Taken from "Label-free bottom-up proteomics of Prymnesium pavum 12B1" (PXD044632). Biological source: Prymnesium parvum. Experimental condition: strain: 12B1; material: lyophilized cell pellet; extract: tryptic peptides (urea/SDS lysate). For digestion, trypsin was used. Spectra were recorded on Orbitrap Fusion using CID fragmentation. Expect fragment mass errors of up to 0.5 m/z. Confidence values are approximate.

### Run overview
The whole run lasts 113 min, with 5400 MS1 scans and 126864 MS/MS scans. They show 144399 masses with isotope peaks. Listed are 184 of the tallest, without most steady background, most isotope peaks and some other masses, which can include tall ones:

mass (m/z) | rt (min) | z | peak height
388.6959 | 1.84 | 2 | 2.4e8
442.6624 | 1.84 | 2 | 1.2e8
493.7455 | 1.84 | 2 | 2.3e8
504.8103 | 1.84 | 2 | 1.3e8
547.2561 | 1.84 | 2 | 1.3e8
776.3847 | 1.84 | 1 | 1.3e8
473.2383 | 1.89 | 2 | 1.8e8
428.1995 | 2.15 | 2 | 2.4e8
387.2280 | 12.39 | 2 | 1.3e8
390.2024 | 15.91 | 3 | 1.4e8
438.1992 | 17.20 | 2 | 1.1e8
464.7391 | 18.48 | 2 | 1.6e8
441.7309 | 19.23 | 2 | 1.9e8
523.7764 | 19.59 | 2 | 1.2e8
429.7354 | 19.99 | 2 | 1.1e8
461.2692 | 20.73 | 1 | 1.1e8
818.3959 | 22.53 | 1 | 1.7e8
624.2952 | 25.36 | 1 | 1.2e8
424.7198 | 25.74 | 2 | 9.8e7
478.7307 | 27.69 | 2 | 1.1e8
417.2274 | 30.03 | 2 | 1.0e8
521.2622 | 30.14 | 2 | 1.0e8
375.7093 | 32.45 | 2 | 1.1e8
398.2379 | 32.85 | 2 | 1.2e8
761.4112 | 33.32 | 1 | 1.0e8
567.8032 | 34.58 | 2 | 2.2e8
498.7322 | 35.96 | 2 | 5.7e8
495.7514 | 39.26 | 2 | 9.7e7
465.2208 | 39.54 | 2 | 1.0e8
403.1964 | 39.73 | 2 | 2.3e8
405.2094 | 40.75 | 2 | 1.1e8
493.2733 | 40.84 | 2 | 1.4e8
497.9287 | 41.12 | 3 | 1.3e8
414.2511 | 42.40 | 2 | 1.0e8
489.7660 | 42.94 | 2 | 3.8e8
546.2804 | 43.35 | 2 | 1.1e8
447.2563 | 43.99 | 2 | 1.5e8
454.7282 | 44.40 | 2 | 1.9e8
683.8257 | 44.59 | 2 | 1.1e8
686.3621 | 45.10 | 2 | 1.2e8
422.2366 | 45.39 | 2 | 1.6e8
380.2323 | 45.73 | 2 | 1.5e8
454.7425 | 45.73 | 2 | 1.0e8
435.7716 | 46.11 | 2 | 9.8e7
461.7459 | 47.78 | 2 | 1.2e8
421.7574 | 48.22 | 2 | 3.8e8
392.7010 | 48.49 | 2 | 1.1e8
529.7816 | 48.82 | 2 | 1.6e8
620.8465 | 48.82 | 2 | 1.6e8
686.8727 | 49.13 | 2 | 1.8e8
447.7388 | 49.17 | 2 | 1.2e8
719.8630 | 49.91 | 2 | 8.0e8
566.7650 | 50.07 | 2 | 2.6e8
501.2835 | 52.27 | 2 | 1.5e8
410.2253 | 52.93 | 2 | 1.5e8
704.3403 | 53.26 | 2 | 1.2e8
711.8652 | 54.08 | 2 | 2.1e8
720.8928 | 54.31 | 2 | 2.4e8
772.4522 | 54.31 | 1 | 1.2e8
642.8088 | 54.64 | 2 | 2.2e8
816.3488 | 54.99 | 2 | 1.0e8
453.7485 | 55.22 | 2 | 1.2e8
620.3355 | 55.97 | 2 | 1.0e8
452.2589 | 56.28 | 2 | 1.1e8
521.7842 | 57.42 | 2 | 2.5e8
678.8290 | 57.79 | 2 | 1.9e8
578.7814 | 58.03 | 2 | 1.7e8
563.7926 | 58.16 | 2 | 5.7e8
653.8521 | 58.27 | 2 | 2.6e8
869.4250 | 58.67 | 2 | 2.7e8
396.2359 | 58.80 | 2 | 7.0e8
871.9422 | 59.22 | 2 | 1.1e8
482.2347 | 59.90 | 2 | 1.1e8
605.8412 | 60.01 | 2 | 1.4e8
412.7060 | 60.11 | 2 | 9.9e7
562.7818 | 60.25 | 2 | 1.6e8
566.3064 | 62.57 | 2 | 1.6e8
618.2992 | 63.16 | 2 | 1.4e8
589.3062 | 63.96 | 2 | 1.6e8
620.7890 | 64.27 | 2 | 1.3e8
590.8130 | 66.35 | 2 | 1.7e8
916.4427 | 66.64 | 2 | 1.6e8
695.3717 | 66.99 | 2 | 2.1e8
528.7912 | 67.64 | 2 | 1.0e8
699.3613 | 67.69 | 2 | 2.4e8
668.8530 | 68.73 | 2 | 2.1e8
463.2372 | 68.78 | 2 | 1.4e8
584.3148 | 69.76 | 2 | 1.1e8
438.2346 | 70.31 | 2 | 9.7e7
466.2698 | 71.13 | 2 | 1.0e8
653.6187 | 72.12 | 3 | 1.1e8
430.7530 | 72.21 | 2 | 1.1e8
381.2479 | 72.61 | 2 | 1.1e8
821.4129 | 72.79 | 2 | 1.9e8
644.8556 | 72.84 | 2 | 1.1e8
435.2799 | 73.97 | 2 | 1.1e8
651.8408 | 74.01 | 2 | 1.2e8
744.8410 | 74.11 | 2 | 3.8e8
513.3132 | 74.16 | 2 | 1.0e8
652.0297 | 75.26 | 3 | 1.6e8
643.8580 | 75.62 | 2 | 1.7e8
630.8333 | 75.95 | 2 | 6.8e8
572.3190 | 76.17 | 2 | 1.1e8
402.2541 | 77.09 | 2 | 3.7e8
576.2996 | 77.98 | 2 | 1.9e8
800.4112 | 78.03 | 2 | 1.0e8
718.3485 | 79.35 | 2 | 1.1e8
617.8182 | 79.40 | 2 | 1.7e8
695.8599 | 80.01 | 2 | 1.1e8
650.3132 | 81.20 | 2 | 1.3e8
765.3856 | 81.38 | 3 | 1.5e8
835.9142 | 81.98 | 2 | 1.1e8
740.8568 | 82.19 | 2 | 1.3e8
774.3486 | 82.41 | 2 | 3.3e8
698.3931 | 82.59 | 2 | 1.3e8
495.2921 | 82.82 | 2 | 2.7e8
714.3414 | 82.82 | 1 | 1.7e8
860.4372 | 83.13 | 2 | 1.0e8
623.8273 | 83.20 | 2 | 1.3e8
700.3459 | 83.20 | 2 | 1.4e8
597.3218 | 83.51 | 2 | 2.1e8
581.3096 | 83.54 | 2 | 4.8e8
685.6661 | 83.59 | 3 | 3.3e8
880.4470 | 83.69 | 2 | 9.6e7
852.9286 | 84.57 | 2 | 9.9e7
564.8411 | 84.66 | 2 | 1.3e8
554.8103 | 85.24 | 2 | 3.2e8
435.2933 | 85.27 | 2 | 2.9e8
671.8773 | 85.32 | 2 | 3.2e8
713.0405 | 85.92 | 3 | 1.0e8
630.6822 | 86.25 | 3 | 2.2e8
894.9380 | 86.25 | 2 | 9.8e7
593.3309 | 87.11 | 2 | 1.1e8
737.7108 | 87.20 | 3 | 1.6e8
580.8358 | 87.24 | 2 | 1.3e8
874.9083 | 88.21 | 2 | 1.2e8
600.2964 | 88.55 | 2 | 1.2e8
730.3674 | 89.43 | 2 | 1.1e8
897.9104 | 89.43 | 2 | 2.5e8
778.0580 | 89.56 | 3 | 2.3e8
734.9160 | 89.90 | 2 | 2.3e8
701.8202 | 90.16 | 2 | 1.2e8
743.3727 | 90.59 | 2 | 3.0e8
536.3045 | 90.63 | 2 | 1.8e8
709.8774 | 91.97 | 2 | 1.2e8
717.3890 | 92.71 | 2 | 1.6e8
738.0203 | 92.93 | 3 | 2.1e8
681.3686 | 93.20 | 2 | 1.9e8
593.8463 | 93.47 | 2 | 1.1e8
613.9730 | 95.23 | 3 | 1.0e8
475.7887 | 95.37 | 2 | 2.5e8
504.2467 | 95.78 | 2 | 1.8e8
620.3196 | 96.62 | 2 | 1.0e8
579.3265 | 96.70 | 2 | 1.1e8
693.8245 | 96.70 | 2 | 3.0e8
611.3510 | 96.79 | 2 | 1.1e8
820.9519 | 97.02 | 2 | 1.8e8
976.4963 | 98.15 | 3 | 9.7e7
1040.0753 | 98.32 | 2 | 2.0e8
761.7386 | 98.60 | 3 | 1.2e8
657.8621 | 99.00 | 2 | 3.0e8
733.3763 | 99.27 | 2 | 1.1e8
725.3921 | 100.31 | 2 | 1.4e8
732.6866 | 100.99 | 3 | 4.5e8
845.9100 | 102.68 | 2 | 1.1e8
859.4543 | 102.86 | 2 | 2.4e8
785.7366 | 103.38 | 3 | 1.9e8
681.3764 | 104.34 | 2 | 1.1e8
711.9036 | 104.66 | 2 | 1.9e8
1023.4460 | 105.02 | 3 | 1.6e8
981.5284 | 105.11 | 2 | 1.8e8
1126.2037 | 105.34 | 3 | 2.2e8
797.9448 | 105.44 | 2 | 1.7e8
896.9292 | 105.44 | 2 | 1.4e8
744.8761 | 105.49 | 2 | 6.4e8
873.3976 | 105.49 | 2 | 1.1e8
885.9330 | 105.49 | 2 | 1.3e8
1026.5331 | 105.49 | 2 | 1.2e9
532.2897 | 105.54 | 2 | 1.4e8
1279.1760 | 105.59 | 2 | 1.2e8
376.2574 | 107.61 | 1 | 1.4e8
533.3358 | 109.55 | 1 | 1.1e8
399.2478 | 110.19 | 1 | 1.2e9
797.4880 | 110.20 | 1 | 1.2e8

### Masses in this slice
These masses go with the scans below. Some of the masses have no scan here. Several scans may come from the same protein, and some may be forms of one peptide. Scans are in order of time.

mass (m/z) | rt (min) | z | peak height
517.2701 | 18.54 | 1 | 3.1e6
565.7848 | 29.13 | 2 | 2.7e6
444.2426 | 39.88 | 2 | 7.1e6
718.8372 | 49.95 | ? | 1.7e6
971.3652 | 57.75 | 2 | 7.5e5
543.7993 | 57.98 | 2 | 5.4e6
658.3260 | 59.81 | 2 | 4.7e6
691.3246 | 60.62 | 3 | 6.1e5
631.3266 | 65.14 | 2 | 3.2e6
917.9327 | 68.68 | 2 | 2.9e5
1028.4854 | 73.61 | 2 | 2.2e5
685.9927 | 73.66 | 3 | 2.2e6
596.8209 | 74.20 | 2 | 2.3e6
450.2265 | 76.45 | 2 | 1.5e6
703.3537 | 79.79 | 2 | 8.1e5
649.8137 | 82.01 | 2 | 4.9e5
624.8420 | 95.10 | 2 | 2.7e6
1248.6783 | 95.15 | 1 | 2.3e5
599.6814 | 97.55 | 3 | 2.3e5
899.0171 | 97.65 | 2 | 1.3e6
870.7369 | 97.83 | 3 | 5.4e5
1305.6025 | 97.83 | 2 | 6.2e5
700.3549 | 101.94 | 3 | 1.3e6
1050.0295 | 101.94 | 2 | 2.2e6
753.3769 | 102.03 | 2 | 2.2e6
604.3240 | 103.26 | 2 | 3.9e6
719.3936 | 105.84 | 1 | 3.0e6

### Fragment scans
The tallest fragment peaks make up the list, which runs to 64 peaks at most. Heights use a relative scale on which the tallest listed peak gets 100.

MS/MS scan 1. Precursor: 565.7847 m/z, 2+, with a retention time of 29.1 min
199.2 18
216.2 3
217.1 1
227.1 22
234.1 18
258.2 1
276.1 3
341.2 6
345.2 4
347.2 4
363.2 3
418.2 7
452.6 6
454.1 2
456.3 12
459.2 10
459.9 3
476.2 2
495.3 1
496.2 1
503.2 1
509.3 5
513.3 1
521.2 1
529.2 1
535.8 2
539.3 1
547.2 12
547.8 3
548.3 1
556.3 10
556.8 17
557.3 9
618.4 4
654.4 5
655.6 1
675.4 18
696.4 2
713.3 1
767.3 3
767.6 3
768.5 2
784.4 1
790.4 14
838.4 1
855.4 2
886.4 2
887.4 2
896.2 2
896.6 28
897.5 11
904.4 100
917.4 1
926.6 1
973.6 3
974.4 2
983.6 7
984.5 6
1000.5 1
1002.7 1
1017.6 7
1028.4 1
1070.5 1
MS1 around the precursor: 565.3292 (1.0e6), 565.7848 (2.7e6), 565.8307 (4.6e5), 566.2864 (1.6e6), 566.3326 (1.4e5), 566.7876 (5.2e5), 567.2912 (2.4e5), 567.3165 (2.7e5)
Likeliest peptide: ILNDGAEAAEK
Estimated probability: 99%
Alternative assignments: nothing close
Protein: tryptophan--tRNA ligase (AB1Y20_019789, A0AB34JVY8)
Peak annotations:
m/z 199.2: a2
m/z 227.1: b2
m/z 276.1: y2
m/z 341.2: b3
m/z 347.2: y3
m/z 418.2: y4
m/z 452.6: y9(2+)
m/z 456.3: b4
m/z 509.3: y10(2+)
m/z 513.3: b5
m/z 547.2: y5
m/z 556.3: a6
m/z 556.8: p-H2O(2+)
m/z 618.4: y6
m/z 675.4: y7
m/z 784.4: b8
m/z 790.4: y8
m/z 855.4: b9
m/z 904.4: y9
m/z 984.5: b10
m/z 1017.6: y10

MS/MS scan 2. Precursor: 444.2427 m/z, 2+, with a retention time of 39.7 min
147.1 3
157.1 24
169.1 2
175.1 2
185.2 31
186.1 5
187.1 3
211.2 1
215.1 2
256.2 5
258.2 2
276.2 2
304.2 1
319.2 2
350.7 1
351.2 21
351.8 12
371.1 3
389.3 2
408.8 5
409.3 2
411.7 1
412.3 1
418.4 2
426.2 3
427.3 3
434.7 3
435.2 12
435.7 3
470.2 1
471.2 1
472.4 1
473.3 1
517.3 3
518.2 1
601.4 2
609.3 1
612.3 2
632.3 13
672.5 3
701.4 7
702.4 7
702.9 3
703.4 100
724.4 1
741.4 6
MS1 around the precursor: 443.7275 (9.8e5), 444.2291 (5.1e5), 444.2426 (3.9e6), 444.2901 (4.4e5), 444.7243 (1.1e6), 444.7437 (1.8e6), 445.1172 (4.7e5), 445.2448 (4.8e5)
Likeliest peptide: ALNAEIEK
Estimated probability: 80%
Alternative assignments: ALANEIEK 10%
Two adjacent residues could be the other way round.
Protein: EF-hand domain-containing protein (AB1Y20_014595, A0AB34IDR6), if the peptide is right
Peak annotations for the first candidate:
m/z 147.1: y1
m/z 157.1: a2
m/z 185.2: b2
m/z 276.2: y2
m/z 408.8: y7(2+)
m/z 435.2: p-H2O(2+)
m/z 703.4: y6
m/z 741.4: b7

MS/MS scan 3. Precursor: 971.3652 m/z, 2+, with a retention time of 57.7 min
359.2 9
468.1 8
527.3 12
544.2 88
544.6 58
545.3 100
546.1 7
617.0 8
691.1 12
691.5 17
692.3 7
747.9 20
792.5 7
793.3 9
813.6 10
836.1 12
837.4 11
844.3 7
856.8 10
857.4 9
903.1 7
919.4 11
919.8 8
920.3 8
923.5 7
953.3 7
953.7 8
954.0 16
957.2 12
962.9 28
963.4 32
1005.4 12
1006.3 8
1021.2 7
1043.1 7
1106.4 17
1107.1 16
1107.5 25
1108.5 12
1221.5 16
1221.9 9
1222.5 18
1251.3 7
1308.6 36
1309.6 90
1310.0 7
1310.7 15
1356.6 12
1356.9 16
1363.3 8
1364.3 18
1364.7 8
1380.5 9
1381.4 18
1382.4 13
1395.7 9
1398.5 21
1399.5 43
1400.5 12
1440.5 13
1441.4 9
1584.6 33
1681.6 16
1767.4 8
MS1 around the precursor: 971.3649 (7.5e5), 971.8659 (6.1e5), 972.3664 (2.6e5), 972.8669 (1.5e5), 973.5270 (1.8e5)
Likeliest peptide: no peptide assigned

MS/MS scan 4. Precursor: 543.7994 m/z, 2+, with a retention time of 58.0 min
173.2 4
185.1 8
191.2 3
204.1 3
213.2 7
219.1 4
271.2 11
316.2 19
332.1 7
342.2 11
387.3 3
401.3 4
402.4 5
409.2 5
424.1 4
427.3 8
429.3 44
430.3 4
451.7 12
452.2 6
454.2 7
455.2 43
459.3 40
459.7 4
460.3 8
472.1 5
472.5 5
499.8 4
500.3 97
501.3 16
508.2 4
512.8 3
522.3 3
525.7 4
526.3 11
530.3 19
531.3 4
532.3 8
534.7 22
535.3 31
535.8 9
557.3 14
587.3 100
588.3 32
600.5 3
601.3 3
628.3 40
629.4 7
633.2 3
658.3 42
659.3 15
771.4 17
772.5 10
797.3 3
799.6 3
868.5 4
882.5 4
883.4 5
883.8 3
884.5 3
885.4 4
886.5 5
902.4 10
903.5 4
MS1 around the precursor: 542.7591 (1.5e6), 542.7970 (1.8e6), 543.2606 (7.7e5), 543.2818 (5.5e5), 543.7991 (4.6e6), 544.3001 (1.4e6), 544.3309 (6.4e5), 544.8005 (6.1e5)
Likeliest peptide: ALMLAGAPGTGK
Estimated probability: 99%
Alternative assignments: nothing close
Protein: RuvB-like helicase (AB1Y20_020342, A0AB34JUE7)
Peak annotations:
m/z 185.1: b2
m/z 204.1: y2
m/z 316.2: b3
m/z 401.3: a4
m/z 429.3: b4
m/z 430.3: b4 iso1
m/z 451.7: y10(2+)
m/z 459.3: y5
m/z 500.3: b5
m/z 501.3: b5 iso1
m/z 508.2: y11(2+)
m/z 530.3: y6
m/z 531.3: y6 iso1
m/z 535.3: p-H2O(2+)
m/z 557.3: b6
m/z 587.3: y7
m/z 588.3: y7 iso1
m/z 628.3: b7
m/z 629.4: b7 iso1
m/z 658.3: y8
m/z 659.3: y8 iso1
m/z 771.4: y9
m/z 772.5: y9 iso1
m/z 883.4: b10
m/z 902.4: y10
m/z 903.5: y10 iso1

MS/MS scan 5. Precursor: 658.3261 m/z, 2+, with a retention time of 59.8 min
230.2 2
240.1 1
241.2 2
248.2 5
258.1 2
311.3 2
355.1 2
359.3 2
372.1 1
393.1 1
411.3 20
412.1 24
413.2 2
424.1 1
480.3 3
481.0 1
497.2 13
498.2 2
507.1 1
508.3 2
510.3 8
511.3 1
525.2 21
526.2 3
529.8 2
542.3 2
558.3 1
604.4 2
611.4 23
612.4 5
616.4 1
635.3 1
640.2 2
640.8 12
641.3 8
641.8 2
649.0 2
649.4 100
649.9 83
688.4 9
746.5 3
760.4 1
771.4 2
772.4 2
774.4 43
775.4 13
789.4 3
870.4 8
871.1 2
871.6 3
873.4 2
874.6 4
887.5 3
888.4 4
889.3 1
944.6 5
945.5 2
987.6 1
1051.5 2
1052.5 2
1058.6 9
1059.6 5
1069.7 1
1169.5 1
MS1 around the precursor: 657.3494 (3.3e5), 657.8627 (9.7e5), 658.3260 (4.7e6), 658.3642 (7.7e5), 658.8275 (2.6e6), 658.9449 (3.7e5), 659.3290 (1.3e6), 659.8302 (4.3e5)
Likeliest peptide: QENGLYTVYTK
Estimated probability: 99%
Alternative assignments: nothing close
Protein: Glutathione-disulfide reductase (AB1Y20_006592, A0AB34J089)
Peak annotations:
m/z 241.2: b2-NH3
m/z 248.2: y2
m/z 355.1: b3-NH3
m/z 411.3: y3
m/z 412.1: b4-NH3
m/z 413.2: b4-NH3 iso1
m/z 510.3: y4
m/z 511.3: y4 iso1
m/z 525.2: b5-NH3
m/z 526.2: b5-NH3 iso1
m/z 542.3: b5
m/z 611.4: y5
m/z 612.4: y5 iso1
m/z 649.4: p-H2O(2+)
m/z 688.4: b6-NH3
m/z 774.4: y6
m/z 775.4: y6 iso1
m/z 789.4: b7-NH3
m/z 870.4: y7-NH3
m/z 888.4: b8-NH3
m/z 889.3: b8-NH3 iso1
m/z 944.6: y8
m/z 945.5: y8 iso1
m/z 1058.6: y9
m/z 1059.6: y9 iso1

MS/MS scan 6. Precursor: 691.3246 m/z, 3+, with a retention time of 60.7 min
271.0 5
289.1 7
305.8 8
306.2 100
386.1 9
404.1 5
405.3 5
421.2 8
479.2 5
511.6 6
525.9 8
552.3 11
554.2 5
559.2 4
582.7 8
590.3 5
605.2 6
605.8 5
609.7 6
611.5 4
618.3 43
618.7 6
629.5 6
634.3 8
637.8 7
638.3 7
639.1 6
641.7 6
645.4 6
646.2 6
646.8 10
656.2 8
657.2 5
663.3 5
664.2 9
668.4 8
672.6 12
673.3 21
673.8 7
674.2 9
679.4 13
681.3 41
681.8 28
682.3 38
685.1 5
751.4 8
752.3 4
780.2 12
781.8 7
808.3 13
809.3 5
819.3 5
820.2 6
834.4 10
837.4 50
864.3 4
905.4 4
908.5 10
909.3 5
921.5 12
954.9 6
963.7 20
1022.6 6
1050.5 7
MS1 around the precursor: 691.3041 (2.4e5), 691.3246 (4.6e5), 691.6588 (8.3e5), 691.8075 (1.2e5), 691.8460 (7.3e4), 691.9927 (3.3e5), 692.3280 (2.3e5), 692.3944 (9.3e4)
Likeliest peptide: HANVTDLGLENAGVEM(ox)SGNK
Estimated probability: 99%
Alternative assignments: nothing close
Protein: Glutathione-disulfide reductase (AB1Y20_006592, A0AB34J089)
Peak annotations:
m/z 306.2: b3-NH3
m/z 525.9: b10(2+)
m/z 552.3: y5
m/z 582.7: b11(2+)
m/z 618.3: b12(2+)
m/z 638.3: b6
m/z 646.8: b13(2+)
m/z 663.3: y6-H2O
m/z 664.2: y6-NH3
m/z 681.3: y6
m/z 751.4: b7
m/z 752.3: b7 iso1
m/z 780.2: y7
m/z 808.3: b8
m/z 809.3: b8 iso1
m/z 834.4: b16(2+)
m/z 837.4: y8
m/z 908.5: y9
m/z 921.5: b9
m/z 963.7: b19(2+)
m/z 1050.5: b10

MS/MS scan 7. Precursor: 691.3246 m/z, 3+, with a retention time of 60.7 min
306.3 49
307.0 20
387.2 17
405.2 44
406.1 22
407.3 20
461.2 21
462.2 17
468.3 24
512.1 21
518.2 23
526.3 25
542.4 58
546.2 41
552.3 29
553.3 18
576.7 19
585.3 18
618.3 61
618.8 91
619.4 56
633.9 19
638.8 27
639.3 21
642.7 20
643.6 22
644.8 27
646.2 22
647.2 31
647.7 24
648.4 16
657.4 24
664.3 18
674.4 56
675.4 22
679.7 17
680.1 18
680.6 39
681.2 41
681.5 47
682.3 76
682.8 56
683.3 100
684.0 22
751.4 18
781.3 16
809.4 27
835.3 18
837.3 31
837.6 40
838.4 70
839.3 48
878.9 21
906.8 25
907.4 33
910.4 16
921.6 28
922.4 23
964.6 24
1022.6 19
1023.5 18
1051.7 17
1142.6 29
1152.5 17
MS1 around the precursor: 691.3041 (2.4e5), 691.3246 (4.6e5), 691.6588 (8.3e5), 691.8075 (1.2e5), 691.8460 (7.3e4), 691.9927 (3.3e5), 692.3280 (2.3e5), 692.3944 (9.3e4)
The same precursor as scan 6 and at about the same time. The peaks in common include that scan's b7, b9, b12(2+), b13(2+), y5, y6 and y8.
Likeliest peptide: HANVTDLGLENAGVEM(ox)SGNK
Estimated probability: 90%
Alternative assignments: nothing close
Protein: Glutathione-disulfide reductase (AB1Y20_006592, A0AB34J089)
Peak annotations:
m/z 387.2: y4-H2O
m/z 405.2: y4
m/z 461.2: b9(2+)
m/z 512.1: y10(2+)
m/z 552.3: y5
m/z 576.7: y11(2+)
m/z 618.8: b12(2+)
m/z 647.2: b13(2+)
m/z 664.3: y6-NH3
m/z 681.5: y6
m/z 751.4: b7
m/z 837.6: y8
m/z 906.8: b18(2+)
m/z 921.6: b9
m/z 1022.6: y10

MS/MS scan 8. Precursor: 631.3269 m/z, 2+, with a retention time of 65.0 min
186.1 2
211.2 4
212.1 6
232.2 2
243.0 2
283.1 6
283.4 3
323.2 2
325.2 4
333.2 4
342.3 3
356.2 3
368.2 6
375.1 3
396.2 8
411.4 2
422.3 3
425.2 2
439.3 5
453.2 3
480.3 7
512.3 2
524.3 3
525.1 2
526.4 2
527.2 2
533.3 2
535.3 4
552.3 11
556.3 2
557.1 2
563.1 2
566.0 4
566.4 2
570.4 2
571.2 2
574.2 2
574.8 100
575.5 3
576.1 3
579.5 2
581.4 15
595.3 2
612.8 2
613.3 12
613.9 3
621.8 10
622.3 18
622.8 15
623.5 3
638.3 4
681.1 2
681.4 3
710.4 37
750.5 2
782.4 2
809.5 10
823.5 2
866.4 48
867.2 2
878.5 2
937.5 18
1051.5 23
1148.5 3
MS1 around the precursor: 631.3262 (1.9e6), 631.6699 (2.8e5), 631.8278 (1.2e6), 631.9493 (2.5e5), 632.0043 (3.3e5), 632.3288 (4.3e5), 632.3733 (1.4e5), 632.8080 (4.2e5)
Likeliest peptide: IPNAGVETFTGR
Estimated probability: 99%
Alternative assignments: nothing close
Protein: Glutathione-disulfide reductase (AB1Y20_006592, A0AB34J089)
Peak annotations:
m/z 211.2: b2
m/z 232.2: y2
m/z 325.2: b3
m/z 333.2: y3
m/z 368.2: a4
m/z 396.2: b4
m/z 453.2: b5
m/z 480.3: y4
m/z 524.3: a6
m/z 535.3: b6-NH3
m/z 552.3: b6
m/z 574.8: y11(2+)
m/z 581.4: y5
m/z 622.3: p-H2O(2+)
m/z 681.4: b7
m/z 710.4: y6
m/z 782.4: b8
m/z 809.5: y7
m/z 866.4: y8
m/z 937.5: y9
m/z 1051.5: y10
m/z 1148.5: y11

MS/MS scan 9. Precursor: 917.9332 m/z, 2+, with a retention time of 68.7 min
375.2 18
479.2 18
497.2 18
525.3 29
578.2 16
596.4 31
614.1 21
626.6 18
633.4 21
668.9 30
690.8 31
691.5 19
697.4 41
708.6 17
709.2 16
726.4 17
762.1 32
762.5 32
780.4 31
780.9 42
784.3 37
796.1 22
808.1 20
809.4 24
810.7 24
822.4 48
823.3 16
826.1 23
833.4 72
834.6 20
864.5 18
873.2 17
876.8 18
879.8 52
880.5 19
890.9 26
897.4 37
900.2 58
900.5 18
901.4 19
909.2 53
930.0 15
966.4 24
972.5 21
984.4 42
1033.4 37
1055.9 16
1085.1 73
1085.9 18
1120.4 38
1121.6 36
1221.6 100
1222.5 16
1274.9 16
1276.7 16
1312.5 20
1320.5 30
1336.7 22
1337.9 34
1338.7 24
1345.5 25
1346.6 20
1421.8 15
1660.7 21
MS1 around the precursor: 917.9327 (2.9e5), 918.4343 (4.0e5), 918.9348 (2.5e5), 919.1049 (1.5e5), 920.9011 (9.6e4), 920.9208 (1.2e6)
Likeliest peptide: EAAAATVTSLSAEEEEAR
Estimated probability: 99%
Alternative assignments: nothing close
Protein: EF-hand domain-containing protein (AB1Y20_014595, A0AB34IDR6)
Peak annotations:
m/z 375.2: y3
m/z 497.2: b6-H2O
m/z 596.4: b7-H2O
m/z 614.1: b7
m/z 633.4: y5
m/z 697.4: b8-H2O
m/z 762.1: y6
m/z 784.3: b9-H2O
m/z 833.4: y7
m/z 897.4: b10-H2O
m/z 909.2: p-H2O(2+)
m/z 984.4: b11-H2O
m/z 1033.4: y9
m/z 1120.4: y10
m/z 1221.6: y11
m/z 1222.5: y11 iso1
m/z 1320.5: y12
m/z 1421.8: y13
m/z 1660.7: b17

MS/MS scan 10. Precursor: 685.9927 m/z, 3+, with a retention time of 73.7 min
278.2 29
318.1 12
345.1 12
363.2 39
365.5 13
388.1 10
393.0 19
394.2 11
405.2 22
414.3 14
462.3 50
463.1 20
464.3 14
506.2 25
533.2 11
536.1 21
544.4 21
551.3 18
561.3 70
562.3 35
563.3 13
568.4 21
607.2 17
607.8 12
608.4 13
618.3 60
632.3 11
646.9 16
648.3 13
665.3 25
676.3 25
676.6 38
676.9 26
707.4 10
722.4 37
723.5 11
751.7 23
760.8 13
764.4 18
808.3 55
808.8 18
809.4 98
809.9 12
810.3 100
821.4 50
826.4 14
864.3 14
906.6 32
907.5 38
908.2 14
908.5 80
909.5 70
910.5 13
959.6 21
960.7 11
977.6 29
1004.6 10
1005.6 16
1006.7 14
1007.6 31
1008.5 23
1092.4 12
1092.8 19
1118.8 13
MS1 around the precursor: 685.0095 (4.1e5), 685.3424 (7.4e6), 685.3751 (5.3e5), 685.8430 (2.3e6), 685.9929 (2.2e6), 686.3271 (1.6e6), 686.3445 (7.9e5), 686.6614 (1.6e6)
Compared with scan 6, this peptide measures about 16.00 Da lighter. Recurring here: that scan's b8, b12(2+) and b13(2+). Shifted by that mass, divided by the ion's charge: that scan's b16(2+) to 826.4, y5 to 536.1, y6 to 665.3, y7 to 764.4, y8 to 821.4.
Likeliest peptide: HANVTDLGLENAGVEMSGNK
Estimated probability: 99%
Alternative assignments: nothing close
Protein: Glutathione-disulfide reductase (AB1Y20_006592, A0AB34J089)
Peak annotations:
m/z 318.1: y3
m/z 388.1: y4-NH3
m/z 405.2: y4
m/z 506.2: b5-NH3
m/z 536.1: y5
m/z 568.4: y11(2+)
m/z 618.3: b12(2+)
m/z 646.9: b13(2+)
m/z 648.3: y6-NH3
m/z 665.3: y6
m/z 760.8: b15(2+)
m/z 764.4: y7
m/z 808.3: b8
m/z 821.4: y8
m/z 826.4: b16(2+)

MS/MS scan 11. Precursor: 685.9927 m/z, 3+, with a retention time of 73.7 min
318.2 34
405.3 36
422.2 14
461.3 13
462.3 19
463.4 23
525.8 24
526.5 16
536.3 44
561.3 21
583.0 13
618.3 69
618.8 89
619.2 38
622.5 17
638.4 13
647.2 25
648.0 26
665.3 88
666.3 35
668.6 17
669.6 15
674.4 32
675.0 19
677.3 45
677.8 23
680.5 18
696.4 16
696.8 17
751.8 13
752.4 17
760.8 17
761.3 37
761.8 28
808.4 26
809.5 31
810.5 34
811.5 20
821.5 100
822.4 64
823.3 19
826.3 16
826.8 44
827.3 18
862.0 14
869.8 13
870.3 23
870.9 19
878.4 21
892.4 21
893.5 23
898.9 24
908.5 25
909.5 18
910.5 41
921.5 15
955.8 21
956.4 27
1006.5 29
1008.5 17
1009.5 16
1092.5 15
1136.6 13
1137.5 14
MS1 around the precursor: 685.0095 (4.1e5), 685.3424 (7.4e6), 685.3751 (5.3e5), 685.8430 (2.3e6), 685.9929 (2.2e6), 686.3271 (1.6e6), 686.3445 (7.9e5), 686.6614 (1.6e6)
The same precursor as scan 10 and at about the same time. The peaks in common include that scan's b12(2+), b15(2+), b16(2+), y3, y4, y5, y6 and y8.
Likeliest peptide: HANVTDLGLENAGVEMSGNK
Estimated probability: 99%
Alternative assignments: nothing close
Protein: Glutathione-disulfide reductase (AB1Y20_006592, A0AB34J089)
Peak annotations:
m/z 318.2: y3
m/z 405.3: y4
m/z 422.2: b4
m/z 461.3: b9(2+)
m/z 525.8: b10(2+)
m/z 536.3: y5
m/z 583.0: b11(2+)
m/z 618.8: b12(2+)
m/z 647.2: b13(2+) or y6-H2O
m/z 665.3: y6
m/z 666.3: y6 iso1
m/z 696.4: b14(2+)
m/z 761.3: b15(2+)
m/z 808.4: b8
m/z 821.5: y8
m/z 822.4: y8 iso1
m/z 826.8: b16(2+)
m/z 869.8: b17(2+)
m/z 892.4: y9
m/z 921.5: b9
m/z 1006.5: y10

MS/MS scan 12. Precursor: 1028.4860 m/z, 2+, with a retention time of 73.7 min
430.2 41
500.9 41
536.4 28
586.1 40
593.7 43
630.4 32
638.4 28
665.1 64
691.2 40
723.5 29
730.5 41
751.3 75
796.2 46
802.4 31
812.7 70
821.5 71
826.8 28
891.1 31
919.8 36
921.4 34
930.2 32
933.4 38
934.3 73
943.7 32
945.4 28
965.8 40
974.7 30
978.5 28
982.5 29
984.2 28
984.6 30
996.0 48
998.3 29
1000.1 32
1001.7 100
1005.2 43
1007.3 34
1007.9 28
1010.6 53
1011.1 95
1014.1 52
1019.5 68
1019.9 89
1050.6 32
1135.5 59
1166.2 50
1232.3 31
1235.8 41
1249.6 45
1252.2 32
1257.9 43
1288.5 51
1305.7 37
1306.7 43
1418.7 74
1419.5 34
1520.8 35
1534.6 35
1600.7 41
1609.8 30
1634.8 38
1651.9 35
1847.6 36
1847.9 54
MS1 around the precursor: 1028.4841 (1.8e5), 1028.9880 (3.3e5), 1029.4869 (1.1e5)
The same neutral mass as scan 10, in a different charge state and at about the same time. Recurring here: scan 10's b16(2+), y5, y6 and y8.
Likeliest peptide: HANVTDLGLENAGVEMSGNK
Estimated probability: 99%
Alternative assignments: nothing close
Protein: Glutathione-disulfide reductase (AB1Y20_006592, A0AB34J089)
Peak annotations:
m/z 536.4: y5
m/z 638.4: b6
m/z 665.1: y6
m/z 723.5: a7
m/z 751.3: b7
m/z 821.5: y8
m/z 826.8: b16(2+)
m/z 921.4: b9
m/z 1019.9: p-H2O(2+)
m/z 1050.6: b10
m/z 1135.5: y11
m/z 1305.7: y13
m/z 1418.7: y14
m/z 1419.5: y14 iso1
m/z 1520.8: b15
m/z 1634.8: y16
m/z 1651.9: b16
m/z 1847.9: y18

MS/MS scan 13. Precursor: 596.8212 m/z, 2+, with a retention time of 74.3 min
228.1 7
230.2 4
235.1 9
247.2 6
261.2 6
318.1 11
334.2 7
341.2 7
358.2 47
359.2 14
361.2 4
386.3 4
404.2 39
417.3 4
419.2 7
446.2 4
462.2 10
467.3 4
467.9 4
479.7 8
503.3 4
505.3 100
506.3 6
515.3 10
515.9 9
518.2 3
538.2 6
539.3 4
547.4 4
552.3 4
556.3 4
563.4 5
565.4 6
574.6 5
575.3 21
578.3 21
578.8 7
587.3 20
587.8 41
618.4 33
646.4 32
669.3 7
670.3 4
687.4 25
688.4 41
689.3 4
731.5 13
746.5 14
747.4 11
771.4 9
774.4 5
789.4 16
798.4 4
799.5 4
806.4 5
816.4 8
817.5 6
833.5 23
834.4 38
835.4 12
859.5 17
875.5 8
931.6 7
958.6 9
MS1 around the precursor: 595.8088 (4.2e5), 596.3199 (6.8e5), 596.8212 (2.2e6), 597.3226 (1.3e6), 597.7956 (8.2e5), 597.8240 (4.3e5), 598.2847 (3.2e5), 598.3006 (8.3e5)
Likeliest peptide: YAVQLLTPC(cam)K
Estimated probability: 99%
Alternative assignments: nothing close
Protein: RuvB-like helicase (AB1Y20_020342, A0AB34JUE7)
Peak annotations:
m/z 235.1: b2
m/z 334.2: b3
m/z 386.3: y3-H2O
m/z 404.2: y3
m/z 462.2: b4
m/z 505.3: y4
m/z 506.3: y4 iso1
m/z 515.3: y9(2+)
m/z 575.3: b5
m/z 587.8: p-H2O(2+)
m/z 618.4: y5
m/z 688.4: b6
m/z 689.3: b6 iso1
m/z 731.5: y6
m/z 771.4: b7-H2O
m/z 789.4: b7
m/z 859.5: y7
m/z 958.6: y8

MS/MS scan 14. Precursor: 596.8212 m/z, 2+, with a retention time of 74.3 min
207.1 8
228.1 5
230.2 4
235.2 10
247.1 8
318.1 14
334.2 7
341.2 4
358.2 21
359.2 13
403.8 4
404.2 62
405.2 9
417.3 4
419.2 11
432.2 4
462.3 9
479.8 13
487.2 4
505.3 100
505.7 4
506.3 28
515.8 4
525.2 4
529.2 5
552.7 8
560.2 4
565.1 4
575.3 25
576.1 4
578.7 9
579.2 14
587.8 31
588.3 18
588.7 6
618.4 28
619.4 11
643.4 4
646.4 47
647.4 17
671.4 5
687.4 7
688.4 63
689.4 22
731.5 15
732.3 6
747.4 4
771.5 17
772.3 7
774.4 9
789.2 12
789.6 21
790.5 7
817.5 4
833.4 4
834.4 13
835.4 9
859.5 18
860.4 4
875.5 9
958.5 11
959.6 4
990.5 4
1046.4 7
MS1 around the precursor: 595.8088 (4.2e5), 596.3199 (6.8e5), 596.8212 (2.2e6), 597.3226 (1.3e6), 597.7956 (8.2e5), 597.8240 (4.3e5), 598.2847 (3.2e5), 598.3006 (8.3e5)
The same precursor as scan 13 and at about the same time. The peaks in common include scan 13's b6, b7, y3, y4, y5, y6, y7 and y8.
Likeliest peptide: YAVQLLTPC(cam)K
Estimated probability: 99%
Alternative assignments: nothing close
Protein: RuvB-like helicase (AB1Y20_020342, A0AB34JUE7)
Peak annotations:
m/z 207.1: a2
m/z 235.2: b2
m/z 334.2: b3
m/z 404.2: y3
m/z 405.2: y3 iso1
m/z 462.3: b4
m/z 479.8: y8(2+)
m/z 487.2: y4-H2O
m/z 505.3: y4
m/z 575.3: b5
m/z 587.8: p-H2O(2+)
m/z 618.4: y5
m/z 619.4: y5 iso1
m/z 671.4: b6-NH3
m/z 688.4: b6
m/z 689.4: b6 iso1
m/z 731.5: y6
m/z 732.3: y6 iso1
m/z 771.5: b7-H2O
m/z 772.3: b7-H2O iso1
m/z 789.6: b7
m/z 790.5: b7 iso1
m/z 859.5: y7
m/z 860.4: y7 iso1
m/z 958.5: y8
m/z 959.6: y8 iso1
m/z 1046.4: b9

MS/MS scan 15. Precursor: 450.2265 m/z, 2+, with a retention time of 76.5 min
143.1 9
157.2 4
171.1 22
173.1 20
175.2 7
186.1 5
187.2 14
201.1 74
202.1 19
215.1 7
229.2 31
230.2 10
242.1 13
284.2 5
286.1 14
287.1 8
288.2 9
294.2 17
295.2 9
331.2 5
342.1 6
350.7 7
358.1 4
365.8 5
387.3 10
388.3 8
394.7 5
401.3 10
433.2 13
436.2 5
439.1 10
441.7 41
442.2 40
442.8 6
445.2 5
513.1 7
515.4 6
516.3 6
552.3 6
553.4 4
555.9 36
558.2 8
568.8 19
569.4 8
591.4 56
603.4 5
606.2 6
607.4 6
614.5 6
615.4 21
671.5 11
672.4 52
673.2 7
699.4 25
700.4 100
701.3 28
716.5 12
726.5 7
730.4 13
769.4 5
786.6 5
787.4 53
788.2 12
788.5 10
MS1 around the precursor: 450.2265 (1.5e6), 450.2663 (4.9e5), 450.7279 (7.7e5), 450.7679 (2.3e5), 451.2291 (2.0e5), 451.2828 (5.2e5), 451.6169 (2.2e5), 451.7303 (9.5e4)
Likeliest peptide: ISFEEFK
Estimated probability: 45%
Alternative assignments: LSFEEFK 45%
Leucine and isoleucine cannot be told apart here.
Protein: EF-hand domain-containing protein (AB1Y20_014595, A0AB34IDR6)
Peak annotations for the first candidate:
m/z 173.1: a2
m/z 201.1: b2
m/z 294.2: y2
m/z 441.7: p-H2O(2+)
m/z 552.3: y4
m/z 606.2: b5
m/z 699.4: y5
m/z 769.4: y6-NH3

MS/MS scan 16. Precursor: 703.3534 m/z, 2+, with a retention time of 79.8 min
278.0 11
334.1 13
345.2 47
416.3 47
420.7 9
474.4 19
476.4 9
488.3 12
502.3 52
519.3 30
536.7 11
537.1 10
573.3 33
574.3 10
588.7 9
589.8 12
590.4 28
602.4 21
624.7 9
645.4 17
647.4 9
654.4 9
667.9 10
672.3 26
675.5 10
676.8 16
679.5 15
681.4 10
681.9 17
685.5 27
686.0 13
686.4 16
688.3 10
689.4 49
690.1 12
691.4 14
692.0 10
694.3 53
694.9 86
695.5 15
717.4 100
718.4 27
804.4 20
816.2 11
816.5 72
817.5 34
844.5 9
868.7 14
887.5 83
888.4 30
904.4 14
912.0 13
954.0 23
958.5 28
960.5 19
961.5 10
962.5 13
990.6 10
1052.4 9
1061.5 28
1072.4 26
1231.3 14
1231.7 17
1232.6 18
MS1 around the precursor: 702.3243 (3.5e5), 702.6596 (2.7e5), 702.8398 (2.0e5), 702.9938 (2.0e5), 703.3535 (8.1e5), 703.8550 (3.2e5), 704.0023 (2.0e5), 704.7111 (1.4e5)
Likeliest peptide: GLYNAAVDDAAGIR
Estimated probability: 99%
Alternative assignments: nothing close
Protein: EF-hand domain-containing protein (AB1Y20_014595, A0AB34IDR6)
Peak annotations:
m/z 334.1: b3
m/z 345.2: y3
m/z 416.3: y4
m/z 502.3: b5-NH3
m/z 519.3: b5
m/z 573.3: b6-NH3
m/z 574.3: b6-NH3 iso1
m/z 590.4: b6
m/z 602.4: y6
m/z 672.3: b7-NH3
m/z 689.4: b7
m/z 694.3: p-H2O(2+)
m/z 717.4: y7
m/z 718.4: y7 iso1
m/z 804.4: b8
m/z 816.5: y8
m/z 817.5: y8 iso1
m/z 887.5: y9
m/z 888.4: y9 iso1
m/z 958.5: y10
m/z 962.5: a10
m/z 990.6: b10
m/z 1061.5: b11
m/z 1072.4: y11
m/z 1231.7: b13

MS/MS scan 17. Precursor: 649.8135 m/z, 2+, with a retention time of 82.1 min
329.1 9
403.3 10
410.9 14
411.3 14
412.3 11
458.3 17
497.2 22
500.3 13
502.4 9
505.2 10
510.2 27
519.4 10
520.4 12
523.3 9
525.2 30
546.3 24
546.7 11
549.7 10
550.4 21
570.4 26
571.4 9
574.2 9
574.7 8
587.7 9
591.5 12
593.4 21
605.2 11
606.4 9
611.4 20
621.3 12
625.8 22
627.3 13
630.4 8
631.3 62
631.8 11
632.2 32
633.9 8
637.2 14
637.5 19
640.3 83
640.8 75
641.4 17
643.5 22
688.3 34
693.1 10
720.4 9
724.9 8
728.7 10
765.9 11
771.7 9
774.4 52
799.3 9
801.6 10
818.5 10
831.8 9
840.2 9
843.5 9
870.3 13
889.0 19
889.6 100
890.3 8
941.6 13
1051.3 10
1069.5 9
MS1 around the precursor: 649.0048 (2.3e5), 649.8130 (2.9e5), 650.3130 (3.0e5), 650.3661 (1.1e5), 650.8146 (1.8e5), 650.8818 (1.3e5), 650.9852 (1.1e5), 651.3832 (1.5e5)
Relative to scan 5, the neutral mass is about 17.03 Da lighter. Shared peaks include scan 5's y3, y4, y5 and y6. Moved by the same mass: scan 5's b5 to 525.2.
Likeliest peptide: (pyro)-QENGLYTVYTK
Estimated probability: 99%
Alternative assignments: nothing close
Protein: Glutathione-disulfide reductase (AB1Y20_006592, A0AB34J089)
Peak annotations:
m/z 411.3: y3
m/z 510.2: y4
m/z 525.2: b5
m/z 611.4: y5
m/z 640.3: p-H2O(2+)
m/z 688.3: b6
m/z 774.4: y6
m/z 1051.3: b9

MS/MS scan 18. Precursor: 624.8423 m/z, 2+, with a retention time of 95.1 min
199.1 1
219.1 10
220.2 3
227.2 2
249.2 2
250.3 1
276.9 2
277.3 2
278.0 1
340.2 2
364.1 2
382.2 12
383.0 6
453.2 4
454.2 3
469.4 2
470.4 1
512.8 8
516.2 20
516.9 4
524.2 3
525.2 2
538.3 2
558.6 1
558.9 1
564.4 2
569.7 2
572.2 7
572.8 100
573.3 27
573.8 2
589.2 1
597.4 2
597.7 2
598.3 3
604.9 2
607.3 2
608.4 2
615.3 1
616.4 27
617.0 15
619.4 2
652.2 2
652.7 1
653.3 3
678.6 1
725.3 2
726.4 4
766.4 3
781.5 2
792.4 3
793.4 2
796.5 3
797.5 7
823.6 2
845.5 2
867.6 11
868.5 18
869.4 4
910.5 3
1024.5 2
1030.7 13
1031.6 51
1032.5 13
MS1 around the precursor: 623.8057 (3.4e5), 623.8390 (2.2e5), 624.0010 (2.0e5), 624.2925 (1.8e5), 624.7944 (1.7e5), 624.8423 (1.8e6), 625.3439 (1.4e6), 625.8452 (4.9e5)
Likeliest peptide: LLIEQQAAYLS
Estimated probability: 99%
Alternative assignments: nothing close
Protein: RuvB-like helicase (AB1Y20_020342, A0AB34JUE7)
Peak annotations:
m/z 219.1: y2
m/z 364.1: y3-H2O
m/z 382.2: y3
m/z 453.2: y4
m/z 524.2: y5
m/z 597.4: b5
m/z 652.2: y6
m/z 725.3: b6
m/z 796.5: b7
m/z 867.6: b8
m/z 1030.7: b9

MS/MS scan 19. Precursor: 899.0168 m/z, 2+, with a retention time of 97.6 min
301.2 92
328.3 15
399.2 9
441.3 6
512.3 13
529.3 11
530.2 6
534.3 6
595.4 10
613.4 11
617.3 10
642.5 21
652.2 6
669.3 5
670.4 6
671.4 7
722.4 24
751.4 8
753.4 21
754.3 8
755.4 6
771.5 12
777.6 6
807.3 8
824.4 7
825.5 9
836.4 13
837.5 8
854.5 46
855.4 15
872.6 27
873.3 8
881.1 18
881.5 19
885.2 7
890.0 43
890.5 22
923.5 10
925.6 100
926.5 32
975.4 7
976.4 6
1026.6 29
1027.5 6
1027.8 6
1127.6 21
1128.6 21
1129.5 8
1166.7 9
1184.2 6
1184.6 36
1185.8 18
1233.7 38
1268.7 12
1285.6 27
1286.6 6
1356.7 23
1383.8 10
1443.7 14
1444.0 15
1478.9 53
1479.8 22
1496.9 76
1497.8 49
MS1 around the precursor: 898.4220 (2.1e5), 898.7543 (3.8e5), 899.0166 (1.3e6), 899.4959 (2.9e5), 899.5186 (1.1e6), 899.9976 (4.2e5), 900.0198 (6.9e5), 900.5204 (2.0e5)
Likeliest peptide: TILIATGTTPSVIDIPGK
Estimated probability: 99%
Alternative assignments: nothing close
Protein: Glutathione-disulfide reductase (AB1Y20_006592, A0AB34J089)
Peak annotations:
m/z 301.2: y3
m/z 328.3: b3
m/z 441.3: b4
m/z 512.3: b5
m/z 529.3: y5
m/z 595.4: b6-H2O
m/z 613.4: b6
m/z 642.5: y6
m/z 670.4: b7
m/z 753.4: b8-H2O
m/z 754.3: b8-H2O iso1
m/z 771.5: b8
m/z 854.5: b9-H2O
m/z 855.4: b9-H2O iso1
m/z 872.6: b9
m/z 890.0: p-H2O(2+)
m/z 925.6: y9
m/z 926.5: y9 iso1
m/z 1026.6: y10
m/z 1027.5: y10 iso1
m/z 1127.6: y11
m/z 1166.7: y12-H2O
m/z 1184.6: y12
m/z 1185.8: y12 iso1
m/z 1268.7: b13
m/z 1285.6: y13
m/z 1286.6: y13 iso1
m/z 1356.7: y14
m/z 1383.8: b14
m/z 1478.9: b15-H2O
m/z 1479.8: b15-H2O iso1
m/z 1496.9: b15
m/z 1497.8: b15 iso1

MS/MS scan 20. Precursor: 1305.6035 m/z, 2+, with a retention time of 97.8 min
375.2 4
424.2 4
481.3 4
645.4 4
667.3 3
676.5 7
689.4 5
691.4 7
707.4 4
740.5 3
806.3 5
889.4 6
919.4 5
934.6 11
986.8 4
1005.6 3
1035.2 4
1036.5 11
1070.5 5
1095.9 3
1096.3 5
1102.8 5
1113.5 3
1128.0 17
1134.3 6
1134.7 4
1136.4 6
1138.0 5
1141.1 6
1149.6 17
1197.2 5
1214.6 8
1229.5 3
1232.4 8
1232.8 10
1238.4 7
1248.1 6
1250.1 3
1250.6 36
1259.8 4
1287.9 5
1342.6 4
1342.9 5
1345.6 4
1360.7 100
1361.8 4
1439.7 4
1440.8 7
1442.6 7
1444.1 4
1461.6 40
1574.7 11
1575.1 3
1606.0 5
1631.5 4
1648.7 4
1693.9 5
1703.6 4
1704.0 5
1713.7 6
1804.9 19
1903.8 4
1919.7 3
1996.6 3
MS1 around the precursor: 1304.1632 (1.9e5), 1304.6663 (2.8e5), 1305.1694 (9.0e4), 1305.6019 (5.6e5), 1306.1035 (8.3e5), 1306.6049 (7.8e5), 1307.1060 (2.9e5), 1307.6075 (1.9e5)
Likeliest peptide: EVYEGEVTELTPEEAENPLGGYGK
Estimated probability: 99%
Alternative assignments: nothing close
Protein: RuvB-like helicase (AB1Y20_020342, A0AB34JUE7)
Peak annotations:
m/z 424.2: y4
m/z 481.3: y5
m/z 689.4: b6-H2O
m/z 691.4: y7
m/z 707.4: b6
m/z 806.3: b7
m/z 889.4: b8-H2O
m/z 934.6: y9
m/z 1005.6: y10
m/z 1036.5: b9
m/z 1134.7: y11
m/z 1149.6: b10
m/z 1232.4: b11-H2O or y23-H2O(2+)
m/z 1250.6: b11
m/z 1342.6: y13-H2O
m/z 1360.7: y13
m/z 1361.8: y13 iso1
m/z 1461.6: y14
m/z 1574.7: y15
m/z 1648.7: a15
m/z 1704.0: y16
m/z 1804.9: y17
m/z 1919.7: b17

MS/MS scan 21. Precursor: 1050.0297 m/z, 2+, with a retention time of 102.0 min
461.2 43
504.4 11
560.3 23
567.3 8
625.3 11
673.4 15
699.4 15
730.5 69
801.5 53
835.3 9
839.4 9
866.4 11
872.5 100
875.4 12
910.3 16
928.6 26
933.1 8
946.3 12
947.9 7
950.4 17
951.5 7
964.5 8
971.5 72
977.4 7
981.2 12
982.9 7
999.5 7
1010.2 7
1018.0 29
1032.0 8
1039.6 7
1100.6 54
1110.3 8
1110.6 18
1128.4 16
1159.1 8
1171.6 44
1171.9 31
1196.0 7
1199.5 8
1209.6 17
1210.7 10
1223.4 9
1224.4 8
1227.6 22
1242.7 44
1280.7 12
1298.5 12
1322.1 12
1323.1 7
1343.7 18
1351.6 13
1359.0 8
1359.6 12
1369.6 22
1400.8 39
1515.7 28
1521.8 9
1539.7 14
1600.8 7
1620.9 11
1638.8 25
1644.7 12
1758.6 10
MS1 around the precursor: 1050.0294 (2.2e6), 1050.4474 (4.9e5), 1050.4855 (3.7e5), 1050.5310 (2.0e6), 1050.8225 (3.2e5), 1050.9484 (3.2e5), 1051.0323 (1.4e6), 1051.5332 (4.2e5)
Likeliest peptide: GLGLNEDGTAAEVAAGLVGQEK
Estimated probability: 99%
Alternative assignments: nothing close
Protein: RuvB-like helicase (AB1Y20_020342, A0AB34JUE7)
Peak annotations:
m/z 461.2: y4
m/z 560.3: y5
m/z 567.3: b6-NH3
m/z 673.4: y6
m/z 699.4: b7
m/z 730.5: y7
m/z 801.5: y8
m/z 839.4: b9-H2O
m/z 872.5: y9
m/z 971.5: y10
m/z 999.5: b11
m/z 1100.6: y11
m/z 1128.4: b12
m/z 1171.6: y12
m/z 1209.6: b13-H2O
m/z 1210.7: b13-H2O iso1
m/z 1227.6: b13
m/z 1242.7: y13
m/z 1280.7: b14-H2O
m/z 1298.5: b14
m/z 1343.7: y14
m/z 1351.6: b15-H2O
m/z 1369.6: b15
m/z 1400.8: y15
m/z 1515.7: y16
m/z 1521.8: b17-H2O
m/z 1539.7: b17
m/z 1620.9: b18-H2O
m/z 1638.8: b18
m/z 1644.7: y17

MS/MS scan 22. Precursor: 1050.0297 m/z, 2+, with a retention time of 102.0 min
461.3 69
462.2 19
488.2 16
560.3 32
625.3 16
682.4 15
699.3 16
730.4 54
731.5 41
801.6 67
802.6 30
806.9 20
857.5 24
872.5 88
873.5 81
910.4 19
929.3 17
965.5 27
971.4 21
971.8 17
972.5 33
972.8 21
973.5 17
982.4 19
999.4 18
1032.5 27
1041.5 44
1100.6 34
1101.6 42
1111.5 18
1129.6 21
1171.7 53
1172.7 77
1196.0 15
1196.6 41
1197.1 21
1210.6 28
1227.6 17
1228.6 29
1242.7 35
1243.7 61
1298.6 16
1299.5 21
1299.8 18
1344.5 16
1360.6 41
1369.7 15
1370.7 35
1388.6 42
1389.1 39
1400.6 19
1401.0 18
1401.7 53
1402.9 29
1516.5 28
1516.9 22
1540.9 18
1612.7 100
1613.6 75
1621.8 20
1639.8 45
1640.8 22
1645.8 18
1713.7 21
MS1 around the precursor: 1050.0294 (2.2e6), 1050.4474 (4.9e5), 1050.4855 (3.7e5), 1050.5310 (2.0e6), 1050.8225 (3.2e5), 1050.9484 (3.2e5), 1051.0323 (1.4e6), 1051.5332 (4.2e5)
The same precursor as scan 21 and at about the same time. The peaks in common include scan 21's y4, y5, y7, y8, y9, y11, y12 and y13.
Likeliest peptide: GLGLNEDGTAAEVAAGLVGQEK
Estimated probability: 90%
Alternative assignments: nothing close
Protein: RuvB-like helicase (AB1Y20_020342, A0AB34JUE7)
Peak annotations:
m/z 461.3: y4
m/z 462.2: y4 iso1
m/z 560.3: y5
m/z 682.4: b7-NH3
m/z 699.3: b7
m/z 730.4: y7
m/z 801.6: y8
m/z 802.6: y8 iso1
m/z 857.5: b9
m/z 872.5: y9
m/z 910.4: b10-H2O
m/z 982.4: b11-NH3
m/z 999.4: b11
m/z 1100.6: y11
m/z 1111.5: b12-NH3
m/z 1171.7: y12
m/z 1210.6: b13-NH3
m/z 1227.6: b13
m/z 1242.7: y13
m/z 1298.6: b14
m/z 1369.7: b15
m/z 1621.8: b18-NH3

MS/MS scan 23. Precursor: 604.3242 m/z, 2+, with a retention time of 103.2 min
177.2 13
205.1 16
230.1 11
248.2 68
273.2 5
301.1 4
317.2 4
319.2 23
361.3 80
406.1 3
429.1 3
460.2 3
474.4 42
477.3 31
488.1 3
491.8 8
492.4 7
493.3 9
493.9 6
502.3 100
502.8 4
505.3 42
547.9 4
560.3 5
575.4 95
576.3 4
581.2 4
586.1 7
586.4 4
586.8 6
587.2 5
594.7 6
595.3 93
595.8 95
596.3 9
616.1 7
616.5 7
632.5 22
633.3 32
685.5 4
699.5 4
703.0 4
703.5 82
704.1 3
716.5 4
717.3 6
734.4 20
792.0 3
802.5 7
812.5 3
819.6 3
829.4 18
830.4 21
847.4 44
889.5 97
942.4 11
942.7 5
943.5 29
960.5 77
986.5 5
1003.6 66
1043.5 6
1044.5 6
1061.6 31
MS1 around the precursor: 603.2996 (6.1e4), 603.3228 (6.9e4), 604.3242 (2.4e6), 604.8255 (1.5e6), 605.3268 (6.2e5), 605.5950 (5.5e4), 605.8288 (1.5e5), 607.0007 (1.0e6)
Likeliest peptide: GFNWQTLITK
Estimated probability: 99%
Alternative assignments: nothing close
Protein: Glutathione-disulfide reductase (AB1Y20_006592, A0AB34J089)
Peak annotations:
m/z 177.2: a2
m/z 205.1: b2
m/z 230.1: y2-H2O
m/z 248.2: y2
m/z 301.1: b3-H2O
m/z 319.2: b3
m/z 361.3: y3
m/z 474.4: y4
m/z 477.3: a4
m/z 488.1: b4-NH3
m/z 493.3: y8-H2O(2+)
m/z 502.3: y8(2+)
m/z 505.3: b4
m/z 575.4: y5
m/z 576.3: y5 iso1
m/z 595.8: p-H2O(2+)
m/z 633.3: b5
m/z 685.5: y6-H2O
m/z 703.5: y6
m/z 716.5: b6-H2O
m/z 717.3: b6-NH3
m/z 734.4: b6
m/z 829.4: b7-H2O
m/z 830.4: b7-NH3
m/z 847.4: b7
m/z 889.5: y7
m/z 942.4: b8-H2O
m/z 943.5: b8-NH3
m/z 960.5: b8
m/z 986.5: y8-NH3
m/z 1003.6: y8
m/z 1043.5: b9-H2O
m/z 1061.6: b9

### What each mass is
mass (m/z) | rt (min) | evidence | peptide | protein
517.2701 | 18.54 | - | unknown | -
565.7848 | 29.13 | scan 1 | ILNDGAEAAEK | tryptophan--tRNA ligase (A0AB34JVY8)
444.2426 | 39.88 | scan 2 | ALNAEIEK (uncertain) | EF-hand domain-containing protein (A0AB34IDR6), if the peptide is right
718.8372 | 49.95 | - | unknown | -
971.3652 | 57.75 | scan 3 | unknown | -
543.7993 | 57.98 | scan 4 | ALMLAGAPGTGK | RuvB-like helicase (A0AB34JUE7)
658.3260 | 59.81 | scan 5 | QENGLYTVYTK | Glutathione-disulfide reductase (A0AB34J089)
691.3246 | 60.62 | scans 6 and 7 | HANVTDLGLENAGVEM(ox)SGNK | Glutathione-disulfide reductase (A0AB34J089)
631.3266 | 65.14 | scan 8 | IPNAGVETFTGR | Glutathione-disulfide reductase (A0AB34J089)
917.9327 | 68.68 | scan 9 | EAAAATVTSLSAEEEEAR | EF-hand domain-containing protein (A0AB34IDR6)
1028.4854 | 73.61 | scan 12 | HANVTDLGLENAGVEMSGNK | Glutathione-disulfide reductase (A0AB34J089)
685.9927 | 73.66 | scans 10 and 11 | HANVTDLGLENAGVEMSGNK | Glutathione-disulfide reductase (A0AB34J089)
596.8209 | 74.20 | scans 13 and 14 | YAVQLLTPC(cam)K | RuvB-like helicase (A0AB34JUE7)
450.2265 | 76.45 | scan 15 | ISFEEFK (I or L uncertain) | EF-hand domain-containing protein (A0AB34IDR6)
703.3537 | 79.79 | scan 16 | GLYNAAVDDAAGIR | EF-hand domain-containing protein (A0AB34IDR6)
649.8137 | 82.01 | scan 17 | (pyro)-QENGLYTVYTK | Glutathione-disulfide reductase (A0AB34J089)
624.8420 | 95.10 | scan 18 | LLIEQQAAYLS | RuvB-like helicase (A0AB34JUE7)
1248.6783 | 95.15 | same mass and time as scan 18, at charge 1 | LLIEQQAAYLS | RuvB-like helicase (A0AB34JUE7)
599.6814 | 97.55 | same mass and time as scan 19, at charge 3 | TILIATGTTPSVIDIPGK | Glutathione-disulfide reductase (A0AB34J089)
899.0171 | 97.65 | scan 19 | TILIATGTTPSVIDIPGK | Glutathione-disulfide reductase (A0AB34J089)
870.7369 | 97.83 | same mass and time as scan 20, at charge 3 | EVYEGEVTELTPEEAENPLGGYGK | RuvB-like helicase (A0AB34JUE7)
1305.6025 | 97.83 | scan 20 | EVYEGEVTELTPEEAENPLGGYGK | RuvB-like helicase (A0AB34JUE7)
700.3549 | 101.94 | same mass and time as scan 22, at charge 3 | GLGLNEDGTAAEVAAGLVGQEK | RuvB-like helicase (A0AB34JUE7)
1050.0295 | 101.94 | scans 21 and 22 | GLGLNEDGTAAEVAAGLVGQEK | RuvB-like helicase (A0AB34JUE7)
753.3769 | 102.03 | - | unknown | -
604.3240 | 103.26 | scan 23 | GFNWQTLITK | Glutathione-disulfide reductase (A0AB34J089)
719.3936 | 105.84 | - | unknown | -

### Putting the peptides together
- Scans 4, 13, 14, 18, 20, 21 and 22: 5 peptides of RuvB-like helicase (AB1Y20_020342, A0AB34JUE7). These scans cover residues 23-44, 65-76, 129-152, 404-413 and 445-455 of its 455 residues.
- Scans 5, 6, 7, 8, 10, 11, 12, 17, 19 and 23: 5 peptides of Glutathione-disulfide reductase (AB1Y20_006592, A0AB34J089). These scans cover residues 97-106, 123-134, 157-174, 261-271 and 293-312 of its 498 residues.
- Scans 9, 15 and 16: 3 peptides of EF-hand domain-containing protein (AB1Y20_014595, A0AB34IDR6). These scans cover residues 73-93 and 244-261 of its 350 residues. Scan 2 may belong here too.